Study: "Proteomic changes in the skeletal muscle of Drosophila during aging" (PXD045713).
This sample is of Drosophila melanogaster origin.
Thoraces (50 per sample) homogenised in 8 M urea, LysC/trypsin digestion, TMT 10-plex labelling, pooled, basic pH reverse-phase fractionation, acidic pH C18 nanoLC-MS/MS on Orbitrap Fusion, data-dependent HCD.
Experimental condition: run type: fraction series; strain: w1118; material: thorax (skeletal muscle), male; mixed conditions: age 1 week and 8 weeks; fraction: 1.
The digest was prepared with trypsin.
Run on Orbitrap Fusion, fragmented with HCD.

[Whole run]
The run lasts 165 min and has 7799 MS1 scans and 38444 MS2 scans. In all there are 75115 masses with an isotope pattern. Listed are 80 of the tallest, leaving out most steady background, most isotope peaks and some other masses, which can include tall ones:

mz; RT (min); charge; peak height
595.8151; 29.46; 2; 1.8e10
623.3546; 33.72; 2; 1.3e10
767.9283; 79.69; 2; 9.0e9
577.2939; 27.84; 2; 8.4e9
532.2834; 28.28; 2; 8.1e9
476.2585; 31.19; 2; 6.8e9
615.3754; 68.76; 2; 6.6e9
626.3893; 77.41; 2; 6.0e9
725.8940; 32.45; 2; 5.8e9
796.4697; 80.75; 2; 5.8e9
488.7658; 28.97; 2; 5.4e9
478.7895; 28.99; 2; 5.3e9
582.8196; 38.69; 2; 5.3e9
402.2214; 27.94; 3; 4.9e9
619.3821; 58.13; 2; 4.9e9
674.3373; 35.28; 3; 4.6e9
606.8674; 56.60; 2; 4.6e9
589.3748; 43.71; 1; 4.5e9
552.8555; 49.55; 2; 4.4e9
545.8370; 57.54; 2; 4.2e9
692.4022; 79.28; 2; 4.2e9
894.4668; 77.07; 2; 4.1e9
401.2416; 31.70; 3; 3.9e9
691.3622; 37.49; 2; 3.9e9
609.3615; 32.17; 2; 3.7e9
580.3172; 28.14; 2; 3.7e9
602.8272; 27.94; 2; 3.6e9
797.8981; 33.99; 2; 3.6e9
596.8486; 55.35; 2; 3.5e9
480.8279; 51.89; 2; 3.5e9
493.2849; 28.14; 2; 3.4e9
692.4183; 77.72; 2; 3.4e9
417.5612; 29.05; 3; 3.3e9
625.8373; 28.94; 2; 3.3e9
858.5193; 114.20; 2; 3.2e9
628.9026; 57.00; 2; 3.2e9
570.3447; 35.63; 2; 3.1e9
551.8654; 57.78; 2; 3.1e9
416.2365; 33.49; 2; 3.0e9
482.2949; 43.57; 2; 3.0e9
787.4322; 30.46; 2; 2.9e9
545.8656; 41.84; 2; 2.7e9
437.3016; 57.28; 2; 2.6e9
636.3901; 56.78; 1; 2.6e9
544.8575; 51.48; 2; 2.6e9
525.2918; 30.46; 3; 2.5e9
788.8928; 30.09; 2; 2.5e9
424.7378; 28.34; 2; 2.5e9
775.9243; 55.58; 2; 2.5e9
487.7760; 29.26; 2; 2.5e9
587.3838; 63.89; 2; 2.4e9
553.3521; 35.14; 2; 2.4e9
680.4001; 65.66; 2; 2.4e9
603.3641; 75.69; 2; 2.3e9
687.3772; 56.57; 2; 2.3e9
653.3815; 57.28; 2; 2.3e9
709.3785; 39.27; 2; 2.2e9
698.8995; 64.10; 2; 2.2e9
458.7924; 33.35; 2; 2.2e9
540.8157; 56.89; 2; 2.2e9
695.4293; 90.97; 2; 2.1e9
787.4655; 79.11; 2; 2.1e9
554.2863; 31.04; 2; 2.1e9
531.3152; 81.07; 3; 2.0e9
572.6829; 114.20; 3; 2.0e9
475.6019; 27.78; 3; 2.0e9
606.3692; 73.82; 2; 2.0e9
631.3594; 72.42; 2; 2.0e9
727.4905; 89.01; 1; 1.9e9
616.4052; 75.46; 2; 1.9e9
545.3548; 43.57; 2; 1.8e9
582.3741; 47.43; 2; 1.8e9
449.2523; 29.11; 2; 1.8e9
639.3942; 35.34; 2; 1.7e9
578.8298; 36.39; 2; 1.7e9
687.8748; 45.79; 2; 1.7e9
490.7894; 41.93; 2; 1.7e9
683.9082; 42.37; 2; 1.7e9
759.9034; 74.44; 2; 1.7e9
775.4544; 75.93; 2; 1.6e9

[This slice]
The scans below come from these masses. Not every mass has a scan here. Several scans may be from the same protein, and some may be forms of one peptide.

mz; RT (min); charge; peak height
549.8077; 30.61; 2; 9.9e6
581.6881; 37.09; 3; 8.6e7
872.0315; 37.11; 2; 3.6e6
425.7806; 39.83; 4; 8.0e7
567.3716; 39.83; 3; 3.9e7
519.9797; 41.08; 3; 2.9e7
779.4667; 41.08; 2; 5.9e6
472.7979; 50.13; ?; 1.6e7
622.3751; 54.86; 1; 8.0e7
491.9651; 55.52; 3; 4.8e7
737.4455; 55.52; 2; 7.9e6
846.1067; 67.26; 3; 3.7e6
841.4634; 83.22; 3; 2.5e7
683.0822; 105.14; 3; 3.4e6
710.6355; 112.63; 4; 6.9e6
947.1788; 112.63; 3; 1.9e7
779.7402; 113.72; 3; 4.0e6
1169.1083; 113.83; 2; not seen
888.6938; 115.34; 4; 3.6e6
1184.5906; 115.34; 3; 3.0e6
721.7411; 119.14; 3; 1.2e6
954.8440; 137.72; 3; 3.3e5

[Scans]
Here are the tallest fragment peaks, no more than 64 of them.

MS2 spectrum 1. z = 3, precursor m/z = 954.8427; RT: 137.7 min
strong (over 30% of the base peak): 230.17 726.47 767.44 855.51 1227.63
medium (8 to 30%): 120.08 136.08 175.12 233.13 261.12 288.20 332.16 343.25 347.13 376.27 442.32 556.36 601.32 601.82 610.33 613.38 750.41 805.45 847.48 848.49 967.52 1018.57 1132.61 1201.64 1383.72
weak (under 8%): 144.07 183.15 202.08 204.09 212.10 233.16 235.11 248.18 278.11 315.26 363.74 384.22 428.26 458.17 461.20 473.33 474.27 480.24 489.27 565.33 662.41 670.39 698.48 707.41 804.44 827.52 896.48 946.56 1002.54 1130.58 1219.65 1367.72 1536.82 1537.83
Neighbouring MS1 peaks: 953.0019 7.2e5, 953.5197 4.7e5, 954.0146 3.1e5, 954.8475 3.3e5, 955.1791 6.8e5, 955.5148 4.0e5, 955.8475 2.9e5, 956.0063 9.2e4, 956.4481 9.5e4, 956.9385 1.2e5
Shortlist:
1. [TMT6plex]-LVNGLEYNSFLGVPYAEPPVGELR - 99%
Protein: carboxylesterase (clt, Q9W2F4)
Fragment assignments:
- 175.12: y1
- 288.20: y2
- 474.27: y4
- 670.39: y6
- 767.44: y7
- 384.22: y7 2+
- 896.48: y8
- 967.52: y9
- 1130.58: y10
- 1227.63: y11
- 1383.72: y13
- 343.25: b1
- 442.32: b2
- 556.36: b3
- 613.38: b4
- 726.47: b5
- 855.51: b6
- 1018.57: b7
- 1132.61: b8
- 1219.65: b9
- 1536.82: b12
- 750.41: y7-NH3
- 1201.64: b9-H2O
- 315.26: a1
- 698.48: a5
- 827.52: a6
- 202.08: internal NS
- 233.13: internal PY-CO
- 235.11: internal SF
- 261.12: internal PY
- 278.11: internal YN
- 332.16: internal PYA
- 461.20: internal PYAE
- 480.24: internal PPVGE
- 120.08: F immonium
- 136.08: Y immonium
- 230.17: cleaved tag
- 1537.83: b12 13C

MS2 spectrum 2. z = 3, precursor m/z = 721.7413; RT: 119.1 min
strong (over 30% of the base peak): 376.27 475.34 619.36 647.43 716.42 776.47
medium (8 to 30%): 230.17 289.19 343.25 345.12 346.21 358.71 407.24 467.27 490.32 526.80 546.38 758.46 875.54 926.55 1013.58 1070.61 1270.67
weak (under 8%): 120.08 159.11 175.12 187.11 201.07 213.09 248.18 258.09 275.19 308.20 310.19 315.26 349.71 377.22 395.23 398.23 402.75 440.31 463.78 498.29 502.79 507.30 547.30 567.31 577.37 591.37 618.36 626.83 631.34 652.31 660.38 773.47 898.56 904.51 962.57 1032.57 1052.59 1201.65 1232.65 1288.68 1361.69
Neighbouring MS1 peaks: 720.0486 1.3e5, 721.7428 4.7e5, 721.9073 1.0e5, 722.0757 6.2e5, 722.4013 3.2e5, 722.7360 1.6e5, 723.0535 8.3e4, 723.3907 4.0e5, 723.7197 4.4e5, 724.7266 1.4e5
Shortlist:
1. [TMT6plex]-IFEPPLSGMSVETAVK[TMT6plex] - 99%
Protein: Retrovirus-related Pol polyprotein from transposon opus (pol, Q8I7P9)
Fragment assignments:
- 376.27: y1
- 475.34: y2
- 546.38: y3
- 647.43: y4
- 776.47: y5
- 875.54: y6
- 962.57: y7
- 343.25: b1
- 490.32: b2
- 619.36: b3
- 716.42: b4
- 926.55: b6
- 1013.58: b7
- 1070.61: b8
- 1201.65: b9
- 1288.68: b10
- 758.46: y5-H2O
- 567.31: y9-NH3 2+
- 1052.59: b8-H2O
- 1270.67: b10-H2O
- 315.26: a1
- 591.37: a3
- 898.56: a6
- 159.11: internal SV-CO
- 187.11: internal SV
- 308.20: internal PPL
- 395.23: internal PPLS
- 120.08: F immonium
- 230.17: cleaved tag

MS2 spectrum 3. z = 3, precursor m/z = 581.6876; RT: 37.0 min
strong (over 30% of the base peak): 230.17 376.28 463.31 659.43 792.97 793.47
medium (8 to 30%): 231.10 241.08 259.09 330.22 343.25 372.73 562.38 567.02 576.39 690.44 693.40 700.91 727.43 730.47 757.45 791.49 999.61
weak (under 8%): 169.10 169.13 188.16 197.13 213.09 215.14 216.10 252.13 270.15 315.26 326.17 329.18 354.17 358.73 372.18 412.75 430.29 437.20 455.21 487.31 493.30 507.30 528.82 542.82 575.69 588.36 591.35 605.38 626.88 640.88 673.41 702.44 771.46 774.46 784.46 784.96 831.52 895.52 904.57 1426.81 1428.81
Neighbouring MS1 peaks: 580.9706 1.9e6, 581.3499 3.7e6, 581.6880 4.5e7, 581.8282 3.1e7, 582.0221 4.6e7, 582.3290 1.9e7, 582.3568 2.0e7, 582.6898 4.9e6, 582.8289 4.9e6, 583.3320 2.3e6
Shortlist:
1. [TMT6plex]-LSGTRPATAPVSK[TMT6plex] - 99%
Protein: 205 kDa microtubule-associated protein (Map205, P23226)
Fragment assignments:
- 376.28: y1
- 463.31: y2
- 562.38: y3
- 659.43: y4
- 330.22: y4 2+
- 730.47: y5
- 831.52: y6
- 999.61: y8
- 700.91: y12 2+
- 343.25: b1
- 430.29: b2
- 487.31: b3
- 588.36: b4
- 372.73: b5 2+
- 507.30: b8 2+
- 542.82: b9 2+
- 591.35: b10 2+
- 640.88: b11 2+
- 727.43: b5-NH3
- 412.75: b6-NH3 2+
- 895.52: b7-NH3
- 315.26: a1
- 575.69: prec-H2O 3+
- 169.10: internal PA
- 169.13: internal PV-CO
- 197.13: internal PV
- 252.13: internal PAT-H2O
- 270.15: internal PAT
- 230.17: cleaved tag

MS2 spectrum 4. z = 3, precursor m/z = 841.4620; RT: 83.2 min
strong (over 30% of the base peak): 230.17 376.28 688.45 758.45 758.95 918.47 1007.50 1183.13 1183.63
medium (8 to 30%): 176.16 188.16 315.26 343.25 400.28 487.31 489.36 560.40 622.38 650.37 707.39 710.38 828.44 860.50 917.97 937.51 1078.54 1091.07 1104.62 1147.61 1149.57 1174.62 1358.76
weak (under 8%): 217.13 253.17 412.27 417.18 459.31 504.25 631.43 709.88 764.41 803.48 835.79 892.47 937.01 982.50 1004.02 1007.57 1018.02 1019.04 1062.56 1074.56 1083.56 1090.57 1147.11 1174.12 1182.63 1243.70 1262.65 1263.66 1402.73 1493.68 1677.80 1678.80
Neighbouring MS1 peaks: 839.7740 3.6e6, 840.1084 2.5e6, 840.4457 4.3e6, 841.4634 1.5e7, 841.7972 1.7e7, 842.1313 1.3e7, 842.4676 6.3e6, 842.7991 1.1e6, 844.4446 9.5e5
Shortlist:
1. [TMT6plex]-LGSYGGQDAAIRPFGDGAALK[TMT6plex] - 99%
Protein: SD10334p (unc-45, Q960B1)
Fragment assignments:
- 376.28: y1
- 489.36: y2
- 560.40: y3
- 631.43: y4
- 688.45: y5
- 803.48: y6
- 860.50: y7
- 1007.57: y8
- 1104.62: y9
- 758.45: y13 2+
- 937.01: y17 2+
- 1090.57: y20 2+
- 343.25: b1
- 400.28: b2
- 487.31: b3
- 650.37: b4
- 707.39: b5
- 764.41: b6
- 892.47: b7
- 1007.50: b8
- 1078.54: b9
- 1149.57: b10
- 1262.65: b11
- 709.88: b12 2+
- 917.97: b16 2+
- 1243.70: y10-NH3
- 315.26: a1
- 459.31: a3
- 622.38: a4
- 835.79: prec-NH3 3+
- 412.27: internal AAIR
- 417.18: internal PFGD
- 230.17: cleaved tag
- 710.38: b12 2+ 13C
- 758.95: y13 2+ 13C
- 918.47: b16 2+ 13C
- 937.51: y17 2+ 13C
- 1263.66: b11 13C

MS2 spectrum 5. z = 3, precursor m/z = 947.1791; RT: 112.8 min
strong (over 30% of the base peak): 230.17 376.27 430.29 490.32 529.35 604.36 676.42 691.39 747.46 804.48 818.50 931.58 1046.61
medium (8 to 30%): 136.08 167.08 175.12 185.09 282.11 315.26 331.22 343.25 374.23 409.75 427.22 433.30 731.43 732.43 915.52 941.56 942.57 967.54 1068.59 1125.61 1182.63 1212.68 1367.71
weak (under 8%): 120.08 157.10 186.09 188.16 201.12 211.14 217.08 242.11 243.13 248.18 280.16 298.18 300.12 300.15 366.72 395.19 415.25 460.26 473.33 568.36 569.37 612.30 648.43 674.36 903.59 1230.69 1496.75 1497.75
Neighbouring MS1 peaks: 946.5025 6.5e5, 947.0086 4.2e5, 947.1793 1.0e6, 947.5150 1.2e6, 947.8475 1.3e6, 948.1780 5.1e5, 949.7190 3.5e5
Shortlist:
1. [TMT6plex]-TVVFAAIDPSIEGQGGTYLSNGGK[TMT6plex] - 99%
Protein: Carbonyl reductase, isoform A (Ppdh, Q7K0F7)
Fragment assignments:
- 376.27: y1
- 433.30: y2
- 490.32: y3
- 604.36: y4
- 691.39: y5
- 804.48: y6
- 967.54: y7
- 1068.59: y8
- 1125.61: y9
- 1182.63: y10
- 1367.71: y12
- 1496.75: y13
- 331.22: b1
- 430.29: b2
- 529.35: b3
- 676.42: b4
- 747.46: b5
- 818.50: b6
- 931.58: b7
- 1046.61: b8
- 1230.69: b10
- 674.36: y5-NH3
- 1212.68: b10-H2O
- 648.43: a4
- 903.59: a7
- 157.10: internal PS-CO
- 167.08: internal PS-H2O
- 185.09: internal PS
- 186.09: internal GQ
- 201.12: internal SI
- 243.13: internal IE
- 280.16: internal PSI-H2O
- 282.11: internal DPS-H2O
- 298.18: internal PSI
- 300.12: internal DPS
- 300.15: internal AID
- 427.22: internal PSIE
- 612.30: internal PSIEGQ
- 120.08: F immonium
- 136.08: Y immonium
- 230.17: cleaved tag
- 1497.75: y13 13C

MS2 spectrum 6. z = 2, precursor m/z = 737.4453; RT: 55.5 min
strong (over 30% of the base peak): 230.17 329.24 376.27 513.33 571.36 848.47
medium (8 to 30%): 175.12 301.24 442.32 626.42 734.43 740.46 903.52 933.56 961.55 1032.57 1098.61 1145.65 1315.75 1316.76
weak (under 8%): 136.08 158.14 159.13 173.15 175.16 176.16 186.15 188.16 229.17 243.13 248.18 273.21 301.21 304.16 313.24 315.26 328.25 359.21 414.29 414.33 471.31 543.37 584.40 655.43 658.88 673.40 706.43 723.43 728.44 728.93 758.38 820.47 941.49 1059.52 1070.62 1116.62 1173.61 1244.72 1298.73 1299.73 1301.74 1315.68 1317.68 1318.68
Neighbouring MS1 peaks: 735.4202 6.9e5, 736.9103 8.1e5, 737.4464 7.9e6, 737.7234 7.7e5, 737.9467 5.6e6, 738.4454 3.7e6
Shortlist:
1. [TMT6plex]-VLEYNLHK[TMT6plex] - 99%
Protein: Canopy b (CNPYb, Q9VVW7)
Fragment assignments:
- 376.27: y1
- 513.33: y2
- 626.42: y3
- 740.46: y4
- 903.52: y5
- 1032.57: y6
- 1145.65: y7
- 329.24: b1
- 442.32: b2
- 571.36: b3
- 734.43: b4
- 848.47: b5
- 961.55: b6
- 1098.61: b7
- 723.43: y4-NH3
- 301.24: a1
- 414.33: a2
- 543.37: a3
- 706.43: a4
- 820.47: a5
- 933.56: a6
- 1070.62: a7
- 728.44: prec-H2O 2+
- 728.93: prec-NH3 2+
- 243.13: internal LE
- 136.08: Y immonium
- 230.17: cleaved tag

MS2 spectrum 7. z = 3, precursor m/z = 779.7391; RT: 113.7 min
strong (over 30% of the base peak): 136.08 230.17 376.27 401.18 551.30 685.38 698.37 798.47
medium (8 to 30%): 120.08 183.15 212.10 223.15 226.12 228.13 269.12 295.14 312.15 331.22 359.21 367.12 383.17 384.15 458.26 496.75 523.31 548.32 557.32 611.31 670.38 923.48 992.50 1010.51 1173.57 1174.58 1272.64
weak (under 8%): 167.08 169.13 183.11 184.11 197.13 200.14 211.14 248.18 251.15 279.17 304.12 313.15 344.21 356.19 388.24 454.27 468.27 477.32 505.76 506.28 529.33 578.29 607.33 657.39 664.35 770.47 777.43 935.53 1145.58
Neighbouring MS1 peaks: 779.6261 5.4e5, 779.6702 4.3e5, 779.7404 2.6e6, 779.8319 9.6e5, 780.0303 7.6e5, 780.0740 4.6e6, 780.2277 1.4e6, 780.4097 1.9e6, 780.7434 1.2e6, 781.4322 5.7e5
Shortlist:
1. [TMT6plex]-TGYFPQSYVQVQVPLPNGN - 99%
Protein: Endophilin-A (EndoA, Q8T390)
Fragment assignments:
- 304.12: y3
- 401.18: y4
- 611.31: y6
- 331.22: b1
- 388.24: b2
- 551.30: b3
- 698.37: b4
- 923.48: b6
- 1010.51: b7
- 1173.57: b8
- 1272.64: b9
- 383.17: y4-H2O
- 384.15: y4-NH3
- 992.50: b7-H2O
- 523.31: a3
- 670.38: a4
- 1145.58: a8
- 269.12: internal PNG
- 295.14: internal PQS-H2O
- 313.15: internal PQS
- 356.19: internal QVQ
- 120.08: F immonium
- 136.08: Y immonium
- 230.17: cleaved tag
- 1174.58: b8 13C

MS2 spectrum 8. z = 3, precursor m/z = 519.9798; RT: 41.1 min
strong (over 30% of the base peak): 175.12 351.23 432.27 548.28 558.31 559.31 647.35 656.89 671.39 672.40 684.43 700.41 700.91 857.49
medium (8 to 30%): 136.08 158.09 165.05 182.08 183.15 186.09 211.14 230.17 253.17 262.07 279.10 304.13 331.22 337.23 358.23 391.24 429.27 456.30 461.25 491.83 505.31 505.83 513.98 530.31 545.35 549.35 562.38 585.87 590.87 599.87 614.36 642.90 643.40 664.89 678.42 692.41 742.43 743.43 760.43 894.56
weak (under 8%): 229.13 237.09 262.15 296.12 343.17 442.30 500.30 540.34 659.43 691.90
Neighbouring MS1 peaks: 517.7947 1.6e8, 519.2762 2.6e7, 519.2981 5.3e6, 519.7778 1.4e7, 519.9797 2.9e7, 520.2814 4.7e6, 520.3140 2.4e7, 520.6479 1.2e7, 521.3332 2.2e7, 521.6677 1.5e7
Shortlist:
1. [TMT6plex]-TTLRPLVSTNAR - 99%
Protein: 205 kDa microtubule-associated protein (Map205, P23226)
Fragment assignments:
- 175.12: y1
- 461.25: y4
- 548.28: y5
- 647.35: y6
- 760.43: y7
- 857.49: y8
- 614.36: y11 2+
- 331.22: b1
- 432.27: b2
- 545.35: b3
- 351.23: b4 2+
- 456.30: b6 2+
- 505.83: b7 2+
- 549.35: b8 2+
- 599.87: b9 2+
- 656.89: b10 2+
- 692.41: b11 2+
- 158.09: y1-NH3
- 229.13: y2-NH3
- 343.17: y3-NH3
- 684.43: b4-NH3
- 391.24: b5-NH3 2+
- 894.56: b6-NH3
- 540.34: b8-H2O 2+
- 590.87: b9-H2O 2+
- 513.98: prec-H2O 3+
- 183.15: internal PL-CO
- 186.09: internal NA
- 211.14: internal PL
- 230.17: cleaved tag

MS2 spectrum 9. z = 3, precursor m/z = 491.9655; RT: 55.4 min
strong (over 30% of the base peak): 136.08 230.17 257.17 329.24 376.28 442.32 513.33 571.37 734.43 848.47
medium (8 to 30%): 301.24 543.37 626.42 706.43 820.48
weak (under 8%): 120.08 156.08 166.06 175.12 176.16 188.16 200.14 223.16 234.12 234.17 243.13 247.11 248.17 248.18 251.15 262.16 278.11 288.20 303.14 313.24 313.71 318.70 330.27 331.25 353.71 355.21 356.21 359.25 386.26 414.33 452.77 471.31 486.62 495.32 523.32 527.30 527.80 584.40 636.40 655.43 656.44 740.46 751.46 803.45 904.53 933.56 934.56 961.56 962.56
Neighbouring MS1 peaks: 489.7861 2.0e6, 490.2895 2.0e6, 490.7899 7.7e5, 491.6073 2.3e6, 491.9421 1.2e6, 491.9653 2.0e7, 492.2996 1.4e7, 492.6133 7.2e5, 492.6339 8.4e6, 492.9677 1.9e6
Same neutral mass as scan 6, at another charge and at about the same time. Shared peaks include that scan's b3, b4, b5, b6, y1, y2, y3 and y4.
Shortlist:
1. [TMT6plex]-VLEYNLHK[TMT6plex] - 99%
Protein: Canopy b (CNPYb, Q9VVW7)
Fragment assignments:
- 376.28: y1
- 513.33: y2
- 257.17: y2 2+
- 626.42: y3
- 313.71: y3 2+
- 740.46: y4
- 329.24: b1
- 442.32: b2
- 571.37: b3
- 734.43: b4
- 848.47: b5
- 961.56: b6
- 359.25: y1-NH3
- 495.32: y2-H2O
- 301.24: a1
- 414.33: a2
- 543.37: a3
- 706.43: a4
- 820.48: a5
- 933.56: a6
- 223.16: internal LH-CO
- 243.13: internal LE
- 251.15: internal LH
- 278.11: internal YN
- 136.08: Y immonium
- 230.17: cleaved tag

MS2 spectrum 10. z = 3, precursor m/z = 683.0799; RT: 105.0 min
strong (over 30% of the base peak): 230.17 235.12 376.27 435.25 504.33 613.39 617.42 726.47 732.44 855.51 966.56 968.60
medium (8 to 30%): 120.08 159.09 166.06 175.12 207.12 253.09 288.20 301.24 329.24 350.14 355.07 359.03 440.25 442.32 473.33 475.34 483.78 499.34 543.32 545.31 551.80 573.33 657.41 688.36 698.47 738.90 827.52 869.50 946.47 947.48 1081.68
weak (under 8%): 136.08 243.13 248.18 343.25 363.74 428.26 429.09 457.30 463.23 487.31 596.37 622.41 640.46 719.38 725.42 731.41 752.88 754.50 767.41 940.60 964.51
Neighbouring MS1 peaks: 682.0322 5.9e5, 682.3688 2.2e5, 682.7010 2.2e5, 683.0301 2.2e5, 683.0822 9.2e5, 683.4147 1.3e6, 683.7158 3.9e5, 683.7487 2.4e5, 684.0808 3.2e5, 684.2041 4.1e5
Shortlist:
1. [TMT6plex]-VIGNIELLPHDLQK[TMT6plex] - 99%
Protein: Alkyl transferase (Dhdds, Q9W3M6)
Fragment assignments:
- 376.27: y1
- 504.33: y2
- 617.42: y3
- 732.44: y4
- 869.50: y5
- 435.25: y5 2+
- 966.56: y6
- 483.78: y6 2+
- 329.24: b1
- 442.32: b2
- 499.34: b3
- 613.39: b4
- 726.47: b5
- 855.51: b6
- 968.60: b7
- 1081.68: b8
- 487.31: y2-NH3
- 301.24: a1
- 698.47: a5
- 827.52: a6
- 940.60: a7
- 207.12: internal PH-CO
- 235.12: internal PH
- 243.13: internal IE
- 253.09: internal HD
- 350.14: internal PHD
- 463.23: internal LPHD
- 230.17: cleaved tag

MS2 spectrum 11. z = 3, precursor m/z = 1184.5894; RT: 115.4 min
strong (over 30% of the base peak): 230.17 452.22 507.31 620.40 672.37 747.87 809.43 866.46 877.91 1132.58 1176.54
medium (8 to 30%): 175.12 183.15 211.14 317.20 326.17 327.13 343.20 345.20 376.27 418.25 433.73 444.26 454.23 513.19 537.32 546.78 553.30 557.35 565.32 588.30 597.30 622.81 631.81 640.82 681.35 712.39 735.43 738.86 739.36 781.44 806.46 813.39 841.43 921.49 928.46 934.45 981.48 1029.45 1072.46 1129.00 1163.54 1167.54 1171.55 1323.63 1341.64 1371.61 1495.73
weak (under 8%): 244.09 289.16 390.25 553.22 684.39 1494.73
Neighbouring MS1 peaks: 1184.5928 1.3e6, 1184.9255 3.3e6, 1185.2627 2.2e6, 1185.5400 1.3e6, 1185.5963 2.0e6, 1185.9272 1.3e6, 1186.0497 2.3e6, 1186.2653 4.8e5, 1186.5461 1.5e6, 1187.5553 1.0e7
Shortlist:
1. [TMT6plex]-DVLDHGPETSVDMELPLDQVPNDADIMK[TMT6plex] - 99%
Protein: 205 kDa microtubule-associated protein (Map205, P23226)
Fragment assignments:
- 376.27: y1
- 507.31: y2
- 620.40: y3
- 735.43: y4
- 806.46: y5
- 921.49: y6
- 1132.58: y8
- 345.20: b1
- 444.26: b2
- 557.35: b3
- 672.37: b4
- 809.43: b5
- 866.46: b6
- 433.73: b6 2+
- 546.78: b8 2+
- 597.30: b9 2+
- 640.82: b10 2+
- 1494.73: b12
- 747.87: b12 2+
- 813.39: b13 2+
- 877.91: b14 2+
- 934.45: b15 2+
- 588.30: b9-H2O 2+
- 631.81: b10-H2O 2+
- 681.35: b11-H2O 2+
- 738.86: b12-H2O 2+
- 317.20: a1
- 781.44: a5
- 183.15: internal LP-CO
- 211.14: internal LP
- 244.09: internal DQ
- 326.17: internal PLD
- 327.13: internal PND
- 454.23: internal PLDQ
- 513.19: internal PNDAD
- 553.30: internal PLDQV
- 230.17: cleaved tag
- 739.36: b12-H2O 2+ 13C
- 1495.73: b12 13C

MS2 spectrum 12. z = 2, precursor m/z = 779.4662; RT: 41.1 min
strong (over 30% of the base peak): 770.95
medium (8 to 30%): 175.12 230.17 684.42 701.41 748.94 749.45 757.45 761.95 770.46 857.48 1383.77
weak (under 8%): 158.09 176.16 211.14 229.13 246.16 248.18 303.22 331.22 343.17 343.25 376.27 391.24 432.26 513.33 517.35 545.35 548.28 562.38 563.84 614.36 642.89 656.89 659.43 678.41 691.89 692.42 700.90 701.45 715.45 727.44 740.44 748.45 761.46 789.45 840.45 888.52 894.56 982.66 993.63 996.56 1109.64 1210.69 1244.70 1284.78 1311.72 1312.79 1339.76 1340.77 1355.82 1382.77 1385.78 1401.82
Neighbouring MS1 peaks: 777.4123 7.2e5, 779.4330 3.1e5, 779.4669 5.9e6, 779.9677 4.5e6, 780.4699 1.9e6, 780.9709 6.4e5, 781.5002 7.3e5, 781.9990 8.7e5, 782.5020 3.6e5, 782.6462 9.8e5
Same neutral mass as scan 8, in a different charge state and at about the same time. Recurring here: that scan's b2, b3, b10 2+, b11 2+, y1, y5, y8 and y11 2+.
Shortlist:
1. [TMT6plex]-TTLRPLVSTNAR - 99%
Protein: 205 kDa microtubule-associated protein (Map205, P23226)
Fragment assignments:
- 175.12: y1
- 246.16: y2
- 548.28: y5
- 857.48: y8
- 563.84: y10 2+
- 614.36: y11 2+
- 331.22: b1
- 432.26: b2
- 545.35: b3
- 701.45: b4
- 1312.79: b10
- 656.89: b10 2+
- 692.42: b11 2+
- 158.09: y1-NH3
- 229.13: y2-NH3
- 343.17: y3-NH3
- 840.45: y8-NH3
- 996.56: y9-NH3
- 1109.64: y10-NH3
- 1210.69: y11-NH3
- 684.42: b4-NH3
- 894.56: b6-NH3
- 993.63: b7-NH3
- 303.22: a1
- 517.35: a3
- 1284.78: a10
- 770.46: prec-H2O 2+
- 770.95: prec-NH3 2+
- 211.14: internal PL
- 230.17: cleaved tag

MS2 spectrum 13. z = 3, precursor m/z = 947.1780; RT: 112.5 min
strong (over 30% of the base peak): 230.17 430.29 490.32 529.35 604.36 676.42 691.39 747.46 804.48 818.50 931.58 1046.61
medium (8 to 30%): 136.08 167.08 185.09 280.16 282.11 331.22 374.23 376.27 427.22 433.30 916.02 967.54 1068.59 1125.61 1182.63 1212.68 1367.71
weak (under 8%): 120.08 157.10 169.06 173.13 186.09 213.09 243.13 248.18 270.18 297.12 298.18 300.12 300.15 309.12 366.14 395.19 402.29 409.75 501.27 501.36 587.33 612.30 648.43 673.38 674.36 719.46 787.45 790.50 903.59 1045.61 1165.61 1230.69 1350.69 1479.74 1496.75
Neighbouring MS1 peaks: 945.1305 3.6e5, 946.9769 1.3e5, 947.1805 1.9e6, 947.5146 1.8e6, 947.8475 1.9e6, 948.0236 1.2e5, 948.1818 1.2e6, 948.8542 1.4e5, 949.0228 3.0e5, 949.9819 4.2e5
The same precursor as scan 5 and at about the same time. Shared peaks include scan 5's y5, y6, y7, y8, y9, y10, y12 and y13.
Shortlist:
1. [TMT6plex]-TVVFAAIDPSIEGQGGTYLSNGGK[TMT6plex] - 99%
Protein: Carbonyl reductase, isoform A (Ppdh, Q7K0F7)
Fragment assignments:
- 376.27: y1
- 433.30: y2
- 490.32: y3
- 604.36: y4
- 691.39: y5
- 804.48: y6
- 967.54: y7
- 1068.59: y8
- 1125.61: y9
- 1182.63: y10
- 1367.71: y12
- 1496.75: y13
- 331.22: b1
- 430.29: b2
- 529.35: b3
- 676.42: b4
- 747.46: b5
- 818.50: b6
- 931.58: b7
- 1046.61: b8
- 1230.69: b10
- 587.33: y4-NH3
- 673.38: y5-H2O
- 674.36: y5-NH3
- 787.45: y6-NH3
- 1165.61: y10-NH3
- 1350.69: y12-NH3
- 1479.74: y13-NH3
- 1212.68: b10-H2O
- 402.29: a2
- 501.36: a3
- 648.43: a4
- 719.46: a5
- 790.50: a6
- 903.59: a7
- 157.10: internal PS-CO
- 167.08: internal PS-H2O
- 185.09: internal PS
- 186.09: internal GQ
- 213.09: internal DP
- 243.13: internal IE
- 280.16: internal PSI-H2O
- 282.11: internal DPS-H2O
- 298.18: internal PSI
- 300.12: internal DPS
- 300.15: internal AID
- 427.22: internal PSIE
- 612.30: internal PSIEGQ
- 120.08: F immonium
- 136.08: Y immonium
- 230.17: cleaved tag

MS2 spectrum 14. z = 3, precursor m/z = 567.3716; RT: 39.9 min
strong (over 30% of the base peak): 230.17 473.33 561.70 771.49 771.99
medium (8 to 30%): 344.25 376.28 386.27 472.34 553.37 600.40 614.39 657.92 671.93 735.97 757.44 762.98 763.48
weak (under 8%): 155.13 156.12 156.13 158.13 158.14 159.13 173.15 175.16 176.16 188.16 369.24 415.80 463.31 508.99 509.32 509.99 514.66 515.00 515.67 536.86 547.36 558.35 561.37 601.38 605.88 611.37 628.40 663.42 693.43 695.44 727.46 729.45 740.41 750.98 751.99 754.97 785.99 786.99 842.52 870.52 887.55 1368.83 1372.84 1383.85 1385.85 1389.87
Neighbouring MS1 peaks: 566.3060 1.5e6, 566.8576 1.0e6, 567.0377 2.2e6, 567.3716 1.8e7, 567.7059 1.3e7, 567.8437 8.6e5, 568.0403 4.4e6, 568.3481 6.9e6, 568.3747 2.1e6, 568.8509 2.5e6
Shortlist:
1. [TMT6plex]-RIEELK[TMT6plex]PK[TMT6plex] - 99%
Protein: Mesencephalic astrocyte-derived neurotrophic factor homolog (Manf, Q9XZ63)
Fragment assignments:
- 376.28: y1
- 473.33: y2
- 415.80: y3 2+
- 472.34: y4 2+
- 536.86: y5 2+
- 601.38: y6 2+
- 657.92: y7 2+
- 386.27: b1
- 628.40: b3
- 757.44: b4
- 870.52: b5
- 614.39: b6 2+
- 611.37: b3-NH3
- 740.41: b4-NH3
- 605.88: b6-NH3 2+
- 600.40: a3
- 729.45: a4
- 561.37: prec-H2O 3+
- 561.70: prec-NH3 3+
- 230.17: cleaved tag

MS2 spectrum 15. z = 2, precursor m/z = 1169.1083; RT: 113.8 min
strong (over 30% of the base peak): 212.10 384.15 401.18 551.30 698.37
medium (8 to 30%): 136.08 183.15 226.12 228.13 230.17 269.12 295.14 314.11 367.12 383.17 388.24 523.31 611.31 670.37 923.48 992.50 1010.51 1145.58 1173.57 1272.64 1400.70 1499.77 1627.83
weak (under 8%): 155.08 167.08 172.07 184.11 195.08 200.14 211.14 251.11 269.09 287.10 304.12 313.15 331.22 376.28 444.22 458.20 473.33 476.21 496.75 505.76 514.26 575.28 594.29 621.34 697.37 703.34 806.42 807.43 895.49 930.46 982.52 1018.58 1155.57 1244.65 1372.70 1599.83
Same neutral mass as scan 7, in a different charge state and at about the same time. The peaks in common include that scan's b4, b6, b7, b8, b9, y3, y4 and y6.
Shortlist:
1. [TMT6plex]-TGYFPQSYVQVQVPLPNGN - 99%
Protein: Endophilin-A (EndoA, Q8T390)
Fragment assignments:
- 304.12: y3
- 401.18: y4
- 514.26: y5
- 611.31: y6
- 331.22: b1
- 388.24: b2
- 551.30: b3
- 698.37: b4
- 923.48: b6
- 1010.51: b7
- 1173.57: b8
- 1272.64: b9
- 1400.70: b10
- 1499.77: b11
- 1627.83: b12
- 172.07: y2-H2O
- 287.10: y3-NH3
- 383.17: y4-H2O
- 384.15: y4-NH3
- 594.29: y6-NH3
- 992.50: b7-H2O
- 1155.57: b8-H2O
- 523.31: a3
- 670.37: a4
- 895.49: a6
- 982.52: a7
- 1145.58: a8
- 1244.65: a9
- 1372.70: a10
- 1599.83: a12
- 183.15: internal PL-CO
- 184.11: internal PN-CO
- 200.14: internal VQ-CO
- 211.14: internal PL
- 212.10: internal PN
- 226.12: internal PQ
- 228.13: internal VQ
- 269.12: internal PNG
- 295.14: internal PQS-H2O
- 313.15: internal PQS
- 476.21: internal PQSY
- 575.28: internal PQSYV
- 703.34: internal PQSYVQ
- 136.08: Y immonium
- 230.17: cleaved tag

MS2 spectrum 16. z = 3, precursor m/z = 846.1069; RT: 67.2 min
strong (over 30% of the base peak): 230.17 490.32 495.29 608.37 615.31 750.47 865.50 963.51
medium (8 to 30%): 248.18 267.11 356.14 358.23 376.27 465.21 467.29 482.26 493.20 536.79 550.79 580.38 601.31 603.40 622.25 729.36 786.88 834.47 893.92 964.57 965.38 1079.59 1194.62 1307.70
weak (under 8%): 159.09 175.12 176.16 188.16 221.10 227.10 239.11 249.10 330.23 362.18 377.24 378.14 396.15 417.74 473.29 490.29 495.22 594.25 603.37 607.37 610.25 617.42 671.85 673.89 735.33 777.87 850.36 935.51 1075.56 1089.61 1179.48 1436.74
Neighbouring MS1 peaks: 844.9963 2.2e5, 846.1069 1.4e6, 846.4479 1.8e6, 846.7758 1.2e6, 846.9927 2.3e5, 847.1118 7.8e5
Shortlist:
1. [TMT6plex]-QHIPEEHELDDVDFINK[TMT6plex] - 99%
Protein: SD10334p (unc-45, Q960B1)
Fragment assignments:
- 376.27: y1
- 490.32: y2
- 603.40: y3
- 750.47: y4
- 865.50: y5
- 964.57: y6
- 1079.59: y7
- 1194.62: y8
- 1307.70: y9
- 1436.74: y10
- 358.23: b1
- 495.29: b2
- 608.37: b3
- 834.47: b5
- 417.74: b5 2+
- 963.51: b6
- 482.26: b6 2+
- 550.79: b7 2+
- 615.31: b8 2+
- 671.85: b9 2+
- 729.36: b10 2+
- 786.88: b11 2+
- 893.92: b13 2+
- 473.29: y2-NH3
- 777.87: b11-H2O 2+
- 330.23: a1
- 467.29: a2
- 580.38: a3
- 935.51: a6
- 227.10: internal PE
- 239.11: internal EH-CO
- 249.10: internal EH-H2O
- 267.11: internal EH
- 356.14: internal PEE
- 378.14: internal EEH-H2O
- 396.15: internal EEH
- 493.20: internal PEEH
- 495.22: internal HELD
- 622.25: internal PEEHE
- 735.33: internal PEEHEL
- 230.17: cleaved tag

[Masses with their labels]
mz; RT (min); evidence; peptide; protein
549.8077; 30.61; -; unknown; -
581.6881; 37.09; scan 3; [TMT6plex]-LSGTRPATAPVSK[TMT6plex]; Map205
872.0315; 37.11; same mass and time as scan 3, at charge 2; [TMT6plex]-LSGTRPATAPVSK[TMT6plex]; Map205
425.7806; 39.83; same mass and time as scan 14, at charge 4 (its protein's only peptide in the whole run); [TMT6plex]-RIEELK[TMT6plex]PK[TMT6plex]; Manf (rests on one peptide)
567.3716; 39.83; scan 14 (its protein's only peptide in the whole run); [TMT6plex]-RIEELK[TMT6plex]PK[TMT6plex]; Manf (rests on one peptide)
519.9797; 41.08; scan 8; [TMT6plex]-TTLRPLVSTNAR; Map205
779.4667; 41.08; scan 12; [TMT6plex]-TTLRPLVSTNAR; Map205
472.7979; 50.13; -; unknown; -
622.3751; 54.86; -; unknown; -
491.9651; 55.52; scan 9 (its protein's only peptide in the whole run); [TMT6plex]-VLEYNLHK[TMT6plex]; CNPYb (rests on one peptide)
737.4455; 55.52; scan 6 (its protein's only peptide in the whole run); [TMT6plex]-VLEYNLHK[TMT6plex]; CNPYb (rests on one peptide)
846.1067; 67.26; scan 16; [TMT6plex]-QHIPEEHELDDVDFINK[TMT6plex]; unc-45
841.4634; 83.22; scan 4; [TMT6plex]-LGSYGGQDAAIRPFGDGAALK[TMT6plex]; unc-45
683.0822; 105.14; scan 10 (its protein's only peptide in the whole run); [TMT6plex]-VIGNIELLPHDLQK[TMT6plex]; Dhdds (rests on one peptide)
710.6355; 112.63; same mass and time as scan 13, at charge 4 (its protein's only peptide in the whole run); [TMT6plex]-TVVFAAIDPSIEGQGGTYLSNGGK[TMT6plex]; Ppdh (rests on one peptide)
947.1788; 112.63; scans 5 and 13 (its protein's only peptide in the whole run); [TMT6plex]-TVVFAAIDPSIEGQGGTYLSNGGK[TMT6plex]; Ppdh (rests on one peptide)
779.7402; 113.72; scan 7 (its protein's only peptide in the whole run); [TMT6plex]-TGYFPQSYVQVQVPLPNGN; EndoA (rests on one peptide)
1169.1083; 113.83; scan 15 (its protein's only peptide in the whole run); [TMT6plex]-TGYFPQSYVQVQVPLPNGN; EndoA (rests on one peptide)
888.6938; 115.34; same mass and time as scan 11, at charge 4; [TMT6plex]-DVLDHGPETSVDMELPLDQVPNDADIMK[TMT6plex]; Map205
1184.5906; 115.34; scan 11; [TMT6plex]-DVLDHGPETSVDMELPLDQVPNDADIMK[TMT6plex]; Map205
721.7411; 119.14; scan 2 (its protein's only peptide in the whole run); [TMT6plex]-IFEPPLSGMSVETAVK[TMT6plex]; pol (rests on one peptide)
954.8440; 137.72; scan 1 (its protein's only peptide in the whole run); [TMT6plex]-LVNGLEYNSFLGVPYAEPPVGELR; clt (rests on one peptide)

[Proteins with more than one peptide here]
- Scans 3, 8, 11 and 12: 3 peptides of 205 kDa microtubule-associated protein (Map205, P23226). These scans cover residues 345-372, 889-901 and 926-937 of its 1185 residues.
- Scans 4 and 16: 2 peptides of SD10334p (unc-45, Q960B1). These scans cover residues 494-514 and 607-623 of its 947 residues.